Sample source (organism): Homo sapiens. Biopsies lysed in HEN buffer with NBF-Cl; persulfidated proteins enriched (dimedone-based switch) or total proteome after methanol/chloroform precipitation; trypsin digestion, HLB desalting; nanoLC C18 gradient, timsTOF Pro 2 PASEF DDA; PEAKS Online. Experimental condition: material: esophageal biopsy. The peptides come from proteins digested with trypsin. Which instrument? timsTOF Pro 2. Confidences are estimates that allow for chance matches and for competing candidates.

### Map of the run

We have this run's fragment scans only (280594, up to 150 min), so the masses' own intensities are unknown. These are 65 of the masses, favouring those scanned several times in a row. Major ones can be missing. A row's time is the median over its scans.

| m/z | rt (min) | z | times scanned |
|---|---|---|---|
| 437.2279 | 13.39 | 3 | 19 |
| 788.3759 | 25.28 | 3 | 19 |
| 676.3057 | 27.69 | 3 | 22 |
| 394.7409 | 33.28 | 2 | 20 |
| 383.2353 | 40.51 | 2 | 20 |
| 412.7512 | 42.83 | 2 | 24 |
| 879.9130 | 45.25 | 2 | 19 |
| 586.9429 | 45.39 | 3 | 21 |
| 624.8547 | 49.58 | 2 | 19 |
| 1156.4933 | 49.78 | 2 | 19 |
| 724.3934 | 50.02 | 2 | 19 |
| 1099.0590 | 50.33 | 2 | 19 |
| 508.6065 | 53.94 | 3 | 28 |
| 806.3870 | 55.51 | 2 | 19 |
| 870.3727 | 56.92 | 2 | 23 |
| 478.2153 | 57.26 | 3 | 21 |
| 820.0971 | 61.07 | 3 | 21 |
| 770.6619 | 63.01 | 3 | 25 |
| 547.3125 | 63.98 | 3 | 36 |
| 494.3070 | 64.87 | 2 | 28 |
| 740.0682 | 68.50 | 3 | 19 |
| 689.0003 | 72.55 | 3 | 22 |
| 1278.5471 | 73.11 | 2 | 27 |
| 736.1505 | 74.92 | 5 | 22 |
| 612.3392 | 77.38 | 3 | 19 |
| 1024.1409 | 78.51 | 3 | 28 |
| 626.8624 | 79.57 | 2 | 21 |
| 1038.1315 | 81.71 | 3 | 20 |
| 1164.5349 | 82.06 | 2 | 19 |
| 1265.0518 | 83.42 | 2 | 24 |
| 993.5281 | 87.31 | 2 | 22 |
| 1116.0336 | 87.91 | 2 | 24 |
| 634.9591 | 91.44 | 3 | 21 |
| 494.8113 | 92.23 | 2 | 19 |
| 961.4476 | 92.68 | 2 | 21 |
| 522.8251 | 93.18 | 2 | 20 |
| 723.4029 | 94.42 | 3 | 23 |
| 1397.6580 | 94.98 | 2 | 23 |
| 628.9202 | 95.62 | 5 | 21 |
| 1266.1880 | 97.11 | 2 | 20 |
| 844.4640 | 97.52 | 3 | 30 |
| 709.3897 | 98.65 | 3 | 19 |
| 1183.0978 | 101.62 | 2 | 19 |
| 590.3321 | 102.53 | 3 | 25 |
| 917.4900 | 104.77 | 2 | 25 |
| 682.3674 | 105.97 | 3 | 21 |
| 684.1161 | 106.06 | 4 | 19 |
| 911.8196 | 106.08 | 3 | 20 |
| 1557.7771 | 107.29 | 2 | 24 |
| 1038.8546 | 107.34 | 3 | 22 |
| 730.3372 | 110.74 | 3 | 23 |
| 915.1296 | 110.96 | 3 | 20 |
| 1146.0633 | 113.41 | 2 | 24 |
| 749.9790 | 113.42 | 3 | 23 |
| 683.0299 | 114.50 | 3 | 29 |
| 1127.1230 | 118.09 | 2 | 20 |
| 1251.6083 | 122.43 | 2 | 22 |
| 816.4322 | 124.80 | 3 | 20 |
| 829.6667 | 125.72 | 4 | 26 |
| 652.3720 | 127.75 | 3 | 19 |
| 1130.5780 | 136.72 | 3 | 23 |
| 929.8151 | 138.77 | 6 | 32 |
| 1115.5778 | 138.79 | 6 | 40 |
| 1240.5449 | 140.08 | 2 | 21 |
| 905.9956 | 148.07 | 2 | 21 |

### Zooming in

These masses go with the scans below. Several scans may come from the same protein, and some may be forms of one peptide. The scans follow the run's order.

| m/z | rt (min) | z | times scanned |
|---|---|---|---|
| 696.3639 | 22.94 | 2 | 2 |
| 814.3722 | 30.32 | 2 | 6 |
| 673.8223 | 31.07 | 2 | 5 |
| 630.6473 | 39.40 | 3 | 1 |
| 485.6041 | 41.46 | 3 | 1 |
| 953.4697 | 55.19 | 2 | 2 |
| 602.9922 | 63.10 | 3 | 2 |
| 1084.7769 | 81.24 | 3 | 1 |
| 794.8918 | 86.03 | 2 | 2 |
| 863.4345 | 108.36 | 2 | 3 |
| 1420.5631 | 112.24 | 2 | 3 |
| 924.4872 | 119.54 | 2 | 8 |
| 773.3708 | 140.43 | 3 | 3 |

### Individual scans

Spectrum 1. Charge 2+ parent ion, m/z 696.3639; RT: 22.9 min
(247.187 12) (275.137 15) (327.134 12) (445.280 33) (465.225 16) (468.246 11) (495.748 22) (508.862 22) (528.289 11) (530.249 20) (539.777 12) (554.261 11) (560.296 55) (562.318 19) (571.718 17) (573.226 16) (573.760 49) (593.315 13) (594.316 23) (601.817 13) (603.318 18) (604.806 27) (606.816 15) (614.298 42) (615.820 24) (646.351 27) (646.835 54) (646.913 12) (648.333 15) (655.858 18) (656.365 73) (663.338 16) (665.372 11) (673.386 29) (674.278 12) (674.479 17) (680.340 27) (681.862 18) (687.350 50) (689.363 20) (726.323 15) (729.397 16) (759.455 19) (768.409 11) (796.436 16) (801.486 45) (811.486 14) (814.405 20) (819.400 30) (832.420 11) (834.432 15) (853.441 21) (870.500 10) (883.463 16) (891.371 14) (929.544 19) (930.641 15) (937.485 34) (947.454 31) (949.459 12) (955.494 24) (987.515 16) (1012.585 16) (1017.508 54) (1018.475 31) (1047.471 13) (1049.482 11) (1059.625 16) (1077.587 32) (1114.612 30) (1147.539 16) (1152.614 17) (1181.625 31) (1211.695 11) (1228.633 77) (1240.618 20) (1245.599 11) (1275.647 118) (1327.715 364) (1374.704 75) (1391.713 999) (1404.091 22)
Candidate sequences:
#1 VSEM[+15.9949]QKLDAQVK	0.99
From: Dolichyl-diphosphooligosaccharide--protein glycosyltransferase subunit 1 (RPN1, P04843)
Assignments: 445.280 -> y4; 560.296 -> y5 +D; 673.386 -> y6 +L; 801.486 -> y7 +K; 929.544 -> y8 +Q; 603.318 -> y10^2 +EM[+15.9949]; 646.835 -> y11^2 +S; 832.420 -> b7; 947.454 -> b8 +D; 1018.475 -> b9 +A; 1245.599 -> b11 +QV; 656.365 -> y6-NH3; 1012.585 -> y9-CH4SO; 594.316 -> y10-H2O^2; 1275.647 -> y11-NH3; 573.226 -> b5-H2O; 814.405 -> b7-H2O; 465.225 -> b8-H2O^2; 1181.625 -> b11-CH4SO; 614.298 -> b11-H2O^2; 687.350 -> precursor-H2O^2

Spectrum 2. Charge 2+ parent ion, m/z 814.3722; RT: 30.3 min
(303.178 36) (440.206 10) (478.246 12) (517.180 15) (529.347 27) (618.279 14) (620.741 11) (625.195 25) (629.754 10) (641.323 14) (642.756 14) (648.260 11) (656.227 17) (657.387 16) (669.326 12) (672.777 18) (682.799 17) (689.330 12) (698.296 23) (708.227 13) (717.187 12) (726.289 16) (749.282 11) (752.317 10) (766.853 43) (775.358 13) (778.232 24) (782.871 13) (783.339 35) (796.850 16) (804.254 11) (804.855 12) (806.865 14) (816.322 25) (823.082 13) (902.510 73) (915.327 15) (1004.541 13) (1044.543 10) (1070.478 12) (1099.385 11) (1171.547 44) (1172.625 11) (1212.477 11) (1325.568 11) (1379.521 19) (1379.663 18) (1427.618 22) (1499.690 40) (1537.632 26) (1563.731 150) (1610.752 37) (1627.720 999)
Candidate sequences:
#1 TM[+15.9949]DNM[+15.9949]TSSAQIIQR	0.90
From: RNA-binding protein 7 (RBM7, Q9Y580)
Assignments: 303.178 -> y2 +QR; 529.347 -> y4 +II; 902.510 -> y8; 1379.663 -> y12; 625.195 -> b5; 1099.385 -> b10; 1212.477 -> b11 +I; 1325.568 -> b12 +I; 708.227 -> b6-H2O; 749.282 -> b7-CH4SO

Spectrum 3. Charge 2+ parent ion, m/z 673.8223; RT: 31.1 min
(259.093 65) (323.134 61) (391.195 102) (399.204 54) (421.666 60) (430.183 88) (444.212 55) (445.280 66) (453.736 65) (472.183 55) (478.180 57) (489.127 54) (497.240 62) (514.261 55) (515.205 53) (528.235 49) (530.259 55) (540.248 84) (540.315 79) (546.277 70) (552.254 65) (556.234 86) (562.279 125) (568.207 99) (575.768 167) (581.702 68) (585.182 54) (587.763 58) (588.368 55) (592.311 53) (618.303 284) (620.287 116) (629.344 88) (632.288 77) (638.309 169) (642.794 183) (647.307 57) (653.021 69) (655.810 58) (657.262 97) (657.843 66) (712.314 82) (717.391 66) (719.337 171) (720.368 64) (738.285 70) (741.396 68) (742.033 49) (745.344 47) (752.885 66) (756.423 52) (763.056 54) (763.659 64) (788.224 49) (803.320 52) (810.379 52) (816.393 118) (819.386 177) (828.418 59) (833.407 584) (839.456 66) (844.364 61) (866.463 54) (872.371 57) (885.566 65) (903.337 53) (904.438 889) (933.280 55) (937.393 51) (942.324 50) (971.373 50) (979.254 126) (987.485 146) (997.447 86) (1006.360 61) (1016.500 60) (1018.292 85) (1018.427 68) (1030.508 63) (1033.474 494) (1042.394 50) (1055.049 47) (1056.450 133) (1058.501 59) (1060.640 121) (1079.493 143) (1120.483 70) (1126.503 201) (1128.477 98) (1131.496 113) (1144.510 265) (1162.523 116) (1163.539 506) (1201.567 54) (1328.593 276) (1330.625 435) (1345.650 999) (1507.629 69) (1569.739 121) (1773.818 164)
Candidate sequences:
#1 ALEEANTDLENK	0.99
From: Keratin, type I cytoskeletal 24 (KRT24, Q2M2I5) (or a close relative), a common contaminant
Assignments: 618.303 -> y5; 833.407 -> y7 +NT; 904.438 -> y8 +A; 1033.474 -> y9 +E; 1162.523 -> y10 +E; 638.309 -> y11^2 +L; 514.261 -> b5; 844.364 -> b8 +NTD; 444.212 -> y8-NH3^2; 1144.510 -> y10-H2O; 712.314 -> b7-NH3

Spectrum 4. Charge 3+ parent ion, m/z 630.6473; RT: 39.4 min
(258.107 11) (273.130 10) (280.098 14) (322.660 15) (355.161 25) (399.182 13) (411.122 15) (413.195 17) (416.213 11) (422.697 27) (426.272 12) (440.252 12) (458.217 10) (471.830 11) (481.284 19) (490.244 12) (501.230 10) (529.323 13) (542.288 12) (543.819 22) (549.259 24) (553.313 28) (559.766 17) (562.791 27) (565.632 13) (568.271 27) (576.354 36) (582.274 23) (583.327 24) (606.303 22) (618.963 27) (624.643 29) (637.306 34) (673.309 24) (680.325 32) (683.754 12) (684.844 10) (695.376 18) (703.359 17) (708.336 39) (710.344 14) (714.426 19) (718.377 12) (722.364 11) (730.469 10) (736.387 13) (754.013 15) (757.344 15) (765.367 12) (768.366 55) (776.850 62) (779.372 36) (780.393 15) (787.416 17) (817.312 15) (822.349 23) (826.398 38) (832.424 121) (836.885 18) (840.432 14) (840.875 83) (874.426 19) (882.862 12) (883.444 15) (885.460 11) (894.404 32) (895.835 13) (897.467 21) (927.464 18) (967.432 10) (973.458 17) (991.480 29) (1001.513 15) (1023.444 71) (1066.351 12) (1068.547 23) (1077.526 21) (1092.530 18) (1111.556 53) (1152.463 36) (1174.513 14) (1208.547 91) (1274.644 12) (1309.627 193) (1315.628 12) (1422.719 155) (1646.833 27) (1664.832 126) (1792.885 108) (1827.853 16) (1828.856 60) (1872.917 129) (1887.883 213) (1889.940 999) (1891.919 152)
Candidate sequences:
#1 PEQLITGKEDAANNYAR	0.99
From: Tubulin alpha-1A chain (TUBA1A, Q71U36) (or a close relative)
Assignments: 637.306 -> y5; 708.336 -> y6 +A; 779.372 -> y7 +A; 894.404 -> y8 +D; 1023.444 -> y9 +E; 1208.547 -> y11 +GK; 1309.627 -> y12 +T; 1422.719 -> y13 +I; 832.424 -> y15^2 +QL; 1792.885 -> y16 +E; 355.161 -> b3 +PEQ; 1111.556 -> b10; 1646.833 -> y15-NH3; 722.364 -> b7-NH3; 624.643 -> precursor-H2O^3; 1889.940 -> precursor; 258.107 -> int DAA; 416.213 -> int TGKE

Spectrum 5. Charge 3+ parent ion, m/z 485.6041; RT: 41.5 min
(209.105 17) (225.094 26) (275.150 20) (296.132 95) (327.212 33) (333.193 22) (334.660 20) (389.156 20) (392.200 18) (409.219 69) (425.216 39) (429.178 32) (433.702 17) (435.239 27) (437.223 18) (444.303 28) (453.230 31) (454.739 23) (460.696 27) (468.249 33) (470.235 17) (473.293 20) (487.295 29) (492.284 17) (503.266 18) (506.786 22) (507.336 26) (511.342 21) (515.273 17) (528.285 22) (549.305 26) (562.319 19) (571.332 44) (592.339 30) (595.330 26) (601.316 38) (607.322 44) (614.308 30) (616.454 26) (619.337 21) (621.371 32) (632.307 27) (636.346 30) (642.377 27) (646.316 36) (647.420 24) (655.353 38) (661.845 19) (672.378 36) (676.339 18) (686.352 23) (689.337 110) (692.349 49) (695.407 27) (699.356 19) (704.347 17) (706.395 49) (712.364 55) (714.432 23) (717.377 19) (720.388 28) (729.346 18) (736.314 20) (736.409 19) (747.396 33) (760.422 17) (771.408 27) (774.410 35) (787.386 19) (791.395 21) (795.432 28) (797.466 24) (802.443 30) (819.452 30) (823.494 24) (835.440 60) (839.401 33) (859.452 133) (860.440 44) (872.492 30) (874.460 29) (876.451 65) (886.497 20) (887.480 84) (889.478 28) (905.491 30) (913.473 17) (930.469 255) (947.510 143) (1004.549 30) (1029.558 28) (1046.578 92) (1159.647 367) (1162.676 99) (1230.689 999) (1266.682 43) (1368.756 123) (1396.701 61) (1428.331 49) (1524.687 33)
Candidate sequences:
#1 SHALVAGIDRYPR	0.90
From: Large ribosomal subunit protein eL27 (RPL27, P61353)
Assignments: 435.239 -> y3 +YPR; 819.452 -> y6 +IDR; 947.510 -> y8 +AG; 1046.578 -> y9 +V; 1159.647 -> y10 +L; 1230.689 -> y11 +A; 225.094 -> b2 +SH; 296.132 -> b3 +A; 409.219 -> b4 +L; 636.346 -> b7 +VAG; 689.337 -> y5-NH3; 859.452 -> y7-NH3; 930.469 -> y8-NH3; 1029.558 -> y9-NH3; 515.273 -> y9-NH3^2; 571.332 -> y10-H2O^2; 209.105 -> int HA

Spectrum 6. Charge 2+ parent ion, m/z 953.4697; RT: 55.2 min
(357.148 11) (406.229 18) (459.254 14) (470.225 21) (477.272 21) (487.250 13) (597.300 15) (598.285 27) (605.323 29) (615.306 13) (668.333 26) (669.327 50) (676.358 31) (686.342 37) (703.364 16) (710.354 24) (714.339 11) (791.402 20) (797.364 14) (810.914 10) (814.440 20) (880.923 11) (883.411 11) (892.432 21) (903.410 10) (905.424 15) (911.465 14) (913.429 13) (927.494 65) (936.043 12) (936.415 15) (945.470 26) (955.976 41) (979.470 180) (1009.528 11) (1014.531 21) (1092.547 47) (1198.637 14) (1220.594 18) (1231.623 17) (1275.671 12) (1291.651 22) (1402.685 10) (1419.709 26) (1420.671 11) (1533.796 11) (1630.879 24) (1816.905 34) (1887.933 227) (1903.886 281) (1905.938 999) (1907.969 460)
Candidate sequences:
#1 QSASLQAQISTDAGAATSAK	0.99
From: Keratin, type I cytoskeletal 24 (KRT24, Q2M2I5) (or a close relative), a common contaminant
Assignments: 406.229 -> y4; 477.272 -> y5 +A; 605.323 -> y7 +GA; 676.358 -> y8 +A; 791.402 -> y9 +D; 892.432 -> y10 +T; 979.470 -> y11 +S; 1092.547 -> y12 +I; 1220.594 -> y13 +Q; 1291.651 -> y14 +A; 1419.709 -> y15 +Q; 710.354 -> y15^2; 487.250 -> b5; 615.306 -> b6 +Q; 686.342 -> b7 +A; 927.494 -> b9 +QI; 1014.531 -> b10 +S; 459.254 -> y5-H2O; 1402.685 -> y15-NH3; 880.923 -> y19-NH3^2; 470.225 -> b5-NH3; 597.300 -> b6-H2O; 598.285 -> b6-NH3; 668.333 -> b7-H2O; 669.327 -> b7-NH3; 797.364 -> b8-NH3; 1905.938 -> precursor

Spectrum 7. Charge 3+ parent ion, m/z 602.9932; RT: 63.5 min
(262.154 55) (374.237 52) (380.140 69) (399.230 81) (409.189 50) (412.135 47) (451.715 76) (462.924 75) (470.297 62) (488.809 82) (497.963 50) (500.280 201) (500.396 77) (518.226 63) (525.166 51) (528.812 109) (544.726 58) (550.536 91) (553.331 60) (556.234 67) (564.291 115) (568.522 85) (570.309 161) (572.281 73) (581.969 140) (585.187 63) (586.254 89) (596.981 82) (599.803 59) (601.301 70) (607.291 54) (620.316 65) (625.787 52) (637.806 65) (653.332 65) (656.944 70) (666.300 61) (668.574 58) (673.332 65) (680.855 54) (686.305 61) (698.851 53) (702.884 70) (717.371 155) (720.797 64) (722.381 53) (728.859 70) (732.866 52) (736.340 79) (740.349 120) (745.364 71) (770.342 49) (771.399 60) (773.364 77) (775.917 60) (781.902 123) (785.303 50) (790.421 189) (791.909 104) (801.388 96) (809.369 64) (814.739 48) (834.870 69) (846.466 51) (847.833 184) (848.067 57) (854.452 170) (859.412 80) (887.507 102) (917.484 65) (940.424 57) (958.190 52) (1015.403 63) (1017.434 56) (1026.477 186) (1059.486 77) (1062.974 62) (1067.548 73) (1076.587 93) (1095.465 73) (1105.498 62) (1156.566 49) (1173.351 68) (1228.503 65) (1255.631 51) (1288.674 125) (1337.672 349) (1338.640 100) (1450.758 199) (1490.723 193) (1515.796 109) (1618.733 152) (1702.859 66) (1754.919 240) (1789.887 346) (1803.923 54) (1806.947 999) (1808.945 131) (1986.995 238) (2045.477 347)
Candidate sequences:
#1 VKELPTLKDM[+15.9949]DFLNK	0.90
From: Phosphatidylinositol 5-phosphate 4-kinase type-2 gamma (PIP4K2C, Q8TBX8)
Assignments: 374.237 -> y3 +LNK; 1337.672 -> y11; 1450.758 -> y12 +L; 854.452 -> y14^2 +KE; 470.297 -> b4; 717.371 -> b12^2; 1515.796 -> y13-CH4SO; 596.981 -> precursor-H2O^3

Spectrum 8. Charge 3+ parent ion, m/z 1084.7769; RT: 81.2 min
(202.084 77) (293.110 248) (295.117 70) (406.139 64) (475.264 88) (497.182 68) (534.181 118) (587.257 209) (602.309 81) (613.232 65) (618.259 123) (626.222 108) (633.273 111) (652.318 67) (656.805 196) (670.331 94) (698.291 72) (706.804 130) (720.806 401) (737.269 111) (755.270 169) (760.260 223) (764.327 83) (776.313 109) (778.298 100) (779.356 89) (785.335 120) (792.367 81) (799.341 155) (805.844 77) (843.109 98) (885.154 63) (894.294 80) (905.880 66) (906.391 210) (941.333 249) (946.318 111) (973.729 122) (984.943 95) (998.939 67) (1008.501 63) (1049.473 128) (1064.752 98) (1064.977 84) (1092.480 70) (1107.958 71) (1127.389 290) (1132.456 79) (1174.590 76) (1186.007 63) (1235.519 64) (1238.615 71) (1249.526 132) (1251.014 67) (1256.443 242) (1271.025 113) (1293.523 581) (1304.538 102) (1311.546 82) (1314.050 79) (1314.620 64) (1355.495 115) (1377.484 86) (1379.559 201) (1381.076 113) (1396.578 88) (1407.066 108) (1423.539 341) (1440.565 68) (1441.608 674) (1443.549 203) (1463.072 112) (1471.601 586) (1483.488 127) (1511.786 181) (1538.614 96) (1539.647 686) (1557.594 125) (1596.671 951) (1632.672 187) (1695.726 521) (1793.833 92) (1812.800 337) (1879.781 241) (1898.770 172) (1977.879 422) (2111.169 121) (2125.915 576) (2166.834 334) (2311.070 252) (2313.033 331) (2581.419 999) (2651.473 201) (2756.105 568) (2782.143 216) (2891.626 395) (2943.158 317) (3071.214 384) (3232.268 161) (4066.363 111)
Candidate sequences:
#1 EDM[+15.9949]AALEKDYEEVGVDSVEGEGEEEGEEY	0.99
From: Tubulin alpha-1A chain (TUBA1A, Q71U36) (or a close relative)
Assignments: 497.182 -> y4; 626.222 -> y5 +E; 755.270 -> y6 +E; 941.333 -> y8 +GE; 1127.389 -> y10 +GE; 1256.443 -> y11 +E; 1355.495 -> y12 +V; 1557.594 -> y14 +DS; 534.181 -> b5; 776.313 -> b7 +LE; 1311.546 -> b11; 1440.565 -> b12 +E; 720.806 -> b12^2; 1539.647 -> b13 +V; 1596.671 -> b14 +G; 1695.726 -> b15 +V; 905.880 -> b16^2 +D; 998.939 -> b18^2 +SV; 2125.915 -> b19 +E; 1249.526 -> b23^2; 1314.050 -> b24^2 +E; 2756.105 -> b25 +E; 1407.066 -> b26^2 +G; 1471.601 -> b27^2 +E; 3071.214 -> b28 +E; 293.110 -> y2-H2O; 737.269 -> y6-H2O; 1293.523 -> b11-H2O; 1423.539 -> b12-NH3; 1879.781 -> b17-H2O; 1463.072 -> b27-NH3^2

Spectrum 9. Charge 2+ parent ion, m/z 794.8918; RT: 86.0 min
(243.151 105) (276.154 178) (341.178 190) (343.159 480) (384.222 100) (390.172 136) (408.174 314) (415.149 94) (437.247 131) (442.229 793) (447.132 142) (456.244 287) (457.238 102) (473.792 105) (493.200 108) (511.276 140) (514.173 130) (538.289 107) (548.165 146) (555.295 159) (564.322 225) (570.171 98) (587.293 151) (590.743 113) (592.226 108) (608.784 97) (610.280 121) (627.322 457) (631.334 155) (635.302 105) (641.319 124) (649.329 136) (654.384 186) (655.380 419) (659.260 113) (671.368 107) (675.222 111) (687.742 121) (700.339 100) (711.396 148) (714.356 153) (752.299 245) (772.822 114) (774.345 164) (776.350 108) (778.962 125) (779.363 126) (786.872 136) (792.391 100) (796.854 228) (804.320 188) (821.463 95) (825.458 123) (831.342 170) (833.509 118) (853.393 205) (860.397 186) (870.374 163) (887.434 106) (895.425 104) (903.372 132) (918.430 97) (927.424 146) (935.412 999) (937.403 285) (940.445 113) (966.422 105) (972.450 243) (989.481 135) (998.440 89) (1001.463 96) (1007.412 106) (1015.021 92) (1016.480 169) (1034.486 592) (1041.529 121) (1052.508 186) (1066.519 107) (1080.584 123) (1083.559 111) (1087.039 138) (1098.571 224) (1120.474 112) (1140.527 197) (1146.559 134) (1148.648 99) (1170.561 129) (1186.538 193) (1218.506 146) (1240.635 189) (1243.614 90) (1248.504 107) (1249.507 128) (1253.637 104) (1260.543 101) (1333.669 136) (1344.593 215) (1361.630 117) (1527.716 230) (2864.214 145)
Candidate sequences:
#1 VNEVIVGNDQLM[+15.9949]EI	0.99
From: Translation initiation factor eIF2B subunit gamma (EIF2B3, Q9NR50)
Assignments: 408.174 -> y3 +M[+15.9949]EI; 649.329 -> y5 +QL; 935.412 -> y8 +GND; 1034.486 -> y9 +V; 343.159 -> b3 +VNE; 442.229 -> b4 +V; 654.384 -> b6 +IV; 711.396 -> b7 +G; 825.458 -> b8 +N; 390.172 -> y3-H2O; 860.397 -> y7-H2O; 1016.480 -> y9-H2O; 538.289 -> b5-NH3; 384.222 -> int IVGN; 456.244 -> int NEVI

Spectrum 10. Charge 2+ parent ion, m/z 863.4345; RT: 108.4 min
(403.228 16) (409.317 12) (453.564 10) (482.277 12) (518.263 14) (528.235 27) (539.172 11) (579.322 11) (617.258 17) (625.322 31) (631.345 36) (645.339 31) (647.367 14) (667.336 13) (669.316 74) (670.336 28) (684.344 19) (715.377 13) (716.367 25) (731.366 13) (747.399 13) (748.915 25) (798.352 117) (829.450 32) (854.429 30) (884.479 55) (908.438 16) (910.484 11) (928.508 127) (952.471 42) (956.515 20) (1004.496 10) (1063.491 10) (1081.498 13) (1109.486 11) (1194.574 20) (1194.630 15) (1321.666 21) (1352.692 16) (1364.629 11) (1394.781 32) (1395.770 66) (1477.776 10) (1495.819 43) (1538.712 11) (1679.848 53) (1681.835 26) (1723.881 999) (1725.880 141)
Candidate sequences:
#1 AVFVDLEPTVIDEVR with an aluminium ion in place of three protons (+23.958 Da); the site is not settled	0.40
#2 something unlisted	0.60
From: Tubulin alpha-1A chain (TUBA1A, Q71U36) (or a close relative), if the peptide is right
Assignments: 403.228 -> y3 +EVR; 518.263 -> y4 +D; 631.345 -> y5 +I; 928.508 -> y8 +PTV; 1081.498 -> y9 +E[+23.9581]; 1194.574 -> y10 +L; 798.352 -> b7; 910.484 -> y8-H2O; 1063.491 -> y9-H2O; 1538.712 -> y13-NH3; 854.429 -> precursor-H2O^2

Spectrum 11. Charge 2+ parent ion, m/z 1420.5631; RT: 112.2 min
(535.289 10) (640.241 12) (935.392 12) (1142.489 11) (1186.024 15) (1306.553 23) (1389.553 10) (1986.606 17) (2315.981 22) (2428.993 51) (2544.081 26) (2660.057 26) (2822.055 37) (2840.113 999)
Candidate sequences:
#1 YRVDFQGM[+15.9949]EYQGGDDEFFDLDDY	0.60
#2 something unlisted	0.40
From: Eukaryotic peptide chain release factor subunit 1 (ETF1, P62495), if the peptide is right
Assignments: 640.241 -> y5; 1142.489 -> b9; 2428.993 -> b20; 2660.057 -> y22-NH3; 2840.113 -> precursor

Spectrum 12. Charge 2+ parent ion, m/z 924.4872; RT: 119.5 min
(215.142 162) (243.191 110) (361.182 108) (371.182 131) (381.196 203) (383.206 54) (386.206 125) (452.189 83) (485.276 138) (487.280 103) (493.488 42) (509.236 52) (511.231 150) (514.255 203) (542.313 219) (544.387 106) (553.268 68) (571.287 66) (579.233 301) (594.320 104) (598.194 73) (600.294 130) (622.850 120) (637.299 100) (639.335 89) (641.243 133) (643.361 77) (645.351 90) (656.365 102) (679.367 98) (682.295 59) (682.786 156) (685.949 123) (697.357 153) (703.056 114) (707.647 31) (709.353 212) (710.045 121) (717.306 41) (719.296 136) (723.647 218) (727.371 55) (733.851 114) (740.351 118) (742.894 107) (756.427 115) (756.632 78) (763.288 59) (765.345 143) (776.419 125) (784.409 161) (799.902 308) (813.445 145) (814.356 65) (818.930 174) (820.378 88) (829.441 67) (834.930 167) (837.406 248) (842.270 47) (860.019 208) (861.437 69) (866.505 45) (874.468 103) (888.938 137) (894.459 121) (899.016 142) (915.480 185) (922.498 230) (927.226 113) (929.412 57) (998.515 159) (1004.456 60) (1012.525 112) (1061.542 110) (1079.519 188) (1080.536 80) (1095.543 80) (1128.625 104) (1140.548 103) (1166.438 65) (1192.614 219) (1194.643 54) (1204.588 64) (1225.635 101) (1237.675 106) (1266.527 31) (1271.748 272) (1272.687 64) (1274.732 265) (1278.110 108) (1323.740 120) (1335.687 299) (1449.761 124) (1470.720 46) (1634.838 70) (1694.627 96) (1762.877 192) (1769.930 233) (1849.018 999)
Candidate sequences:
#1 TLQALEIELQSQLAM[+31.9898]K	0.35
#2 something unlisted	0.65
From: Keratin, type I cytoskeletal 24 (KRT24, Q2M2I5) (or a close relative), a common contaminant, if the peptide is right
Assignments: 709.353 -> y6; 837.406 -> y7 +Q; 1079.519 -> y9 +EL; 1192.614 -> y10 +I; 215.142 -> b2 +TL; 656.365 -> b6; 820.378 -> y7-NH3; 1061.542 -> y9-H2O; 639.335 -> b6-NH3; 1449.761 -> b13-H2O; 915.480 -> precursor-H2O^2

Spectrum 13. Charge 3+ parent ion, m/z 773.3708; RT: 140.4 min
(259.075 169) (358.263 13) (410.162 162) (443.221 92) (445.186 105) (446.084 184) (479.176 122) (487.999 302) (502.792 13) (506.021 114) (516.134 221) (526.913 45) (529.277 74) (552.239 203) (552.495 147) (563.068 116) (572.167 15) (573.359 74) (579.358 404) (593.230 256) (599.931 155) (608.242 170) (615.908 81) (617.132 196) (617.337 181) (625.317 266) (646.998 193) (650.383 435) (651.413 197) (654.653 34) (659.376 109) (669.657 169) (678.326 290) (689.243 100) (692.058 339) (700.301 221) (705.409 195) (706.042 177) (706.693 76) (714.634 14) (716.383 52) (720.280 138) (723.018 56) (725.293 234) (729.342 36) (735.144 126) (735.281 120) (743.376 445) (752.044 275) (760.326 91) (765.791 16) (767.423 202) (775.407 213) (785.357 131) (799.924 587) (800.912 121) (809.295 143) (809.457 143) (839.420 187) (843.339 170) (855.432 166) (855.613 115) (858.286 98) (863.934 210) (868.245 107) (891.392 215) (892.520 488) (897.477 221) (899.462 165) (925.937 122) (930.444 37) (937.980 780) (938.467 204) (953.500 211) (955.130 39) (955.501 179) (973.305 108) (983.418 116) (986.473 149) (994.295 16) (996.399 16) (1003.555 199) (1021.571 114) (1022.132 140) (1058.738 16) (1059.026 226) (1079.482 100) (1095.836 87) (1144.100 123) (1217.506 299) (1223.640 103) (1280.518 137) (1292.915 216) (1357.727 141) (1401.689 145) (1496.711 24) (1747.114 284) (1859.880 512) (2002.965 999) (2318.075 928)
Candidate sequences:
#1 SDLEM[+15.9949]QIESFTEELAYLRK	0.90
From: Keratin, type I cytoskeletal 24 (KRT24, Q2M2I5) (or a close relative), a common contaminant
Assignments: 579.358 -> y4; 650.383 -> y5 +A; 892.520 -> y7 +EL; 1021.571 -> y8 +E; 743.376 -> y12^2; 799.924 -> y13^2 +I; 863.934 -> y14^2 +Q; 2002.965 -> y16 +EM[+15.9949]; 445.186 -> b4; 720.280 -> b6 +M[+15.9949]Q; 1003.555 -> y8-H2O; 855.432 -> y14-NH3^2; 1280.518 -> b11-NH3; 752.044 -> precursor-CH4SO^3

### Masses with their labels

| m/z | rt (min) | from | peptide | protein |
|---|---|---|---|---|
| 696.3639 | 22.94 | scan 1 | VSEM[+15.9949]QKLDAQVK | RPN1 |
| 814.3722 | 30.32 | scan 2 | TM[+15.9949]DNM[+15.9949]TSSAQIIQR | RBM7 |
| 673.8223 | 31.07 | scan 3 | ALEEANTDLENK | KRT24 (or a close relative), a contaminant |
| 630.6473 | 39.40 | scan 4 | PEQLITGKEDAANNYAR | TUBA1A (or a close relative) |
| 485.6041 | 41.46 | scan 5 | SHALVAGIDRYPR | RPL27 |
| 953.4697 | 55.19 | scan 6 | QSASLQAQISTDAGAATSAK | KRT24 (or a close relative), a contaminant |
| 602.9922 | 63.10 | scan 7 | VKELPTLKDM[+15.9949]DFLNK | PIP4K2C |
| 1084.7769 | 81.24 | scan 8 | EDM[+15.9949]AALEKDYEEVGVDSVEGEGEEEGEEY | TUBA1A (or a close relative) |
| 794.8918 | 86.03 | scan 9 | VNEVIVGNDQLM[+15.9949]EI | EIF2B3 |
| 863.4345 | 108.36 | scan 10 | AVFVDLEPTVIDEVR with an aluminium ion in place of three protons (+23.958 Da) (unlocalised) (only a guess) | TUBA1A (or a close relative), if the peptide is right |
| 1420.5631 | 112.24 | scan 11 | YRVDFQGM[+15.9949]EYQGGDDEFFDLDDY (uncertain) | ETF1, if the peptide is right |
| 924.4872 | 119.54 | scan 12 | TLQALEIELQSQLAM[+31.9898]K (only a guess) | KRT24 (or a close relative), a contaminant, if the peptide is right |
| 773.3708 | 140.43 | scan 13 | SDLEM[+15.9949]QIESFTEELAYLRK | KRT24 (or a close relative), a contaminant |

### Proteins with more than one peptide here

- Scans 3, 6 and 13: 3 peptides of Keratin, type I cytoskeletal 24 (KRT24, Q2M2I5), a common contaminant. These scans cover residues 160-171, 263-281 and 339-358 of its 525 residues. Scan 12 may belong here too.
- Scans 4 and 8: 2 peptides of Tubulin alpha-1A chain (TUBA1A, Q71U36). These scans cover residues 89-105 and 423-451 of its 451 residues. Each could also come from a close relative. Scan 10 may belong here too.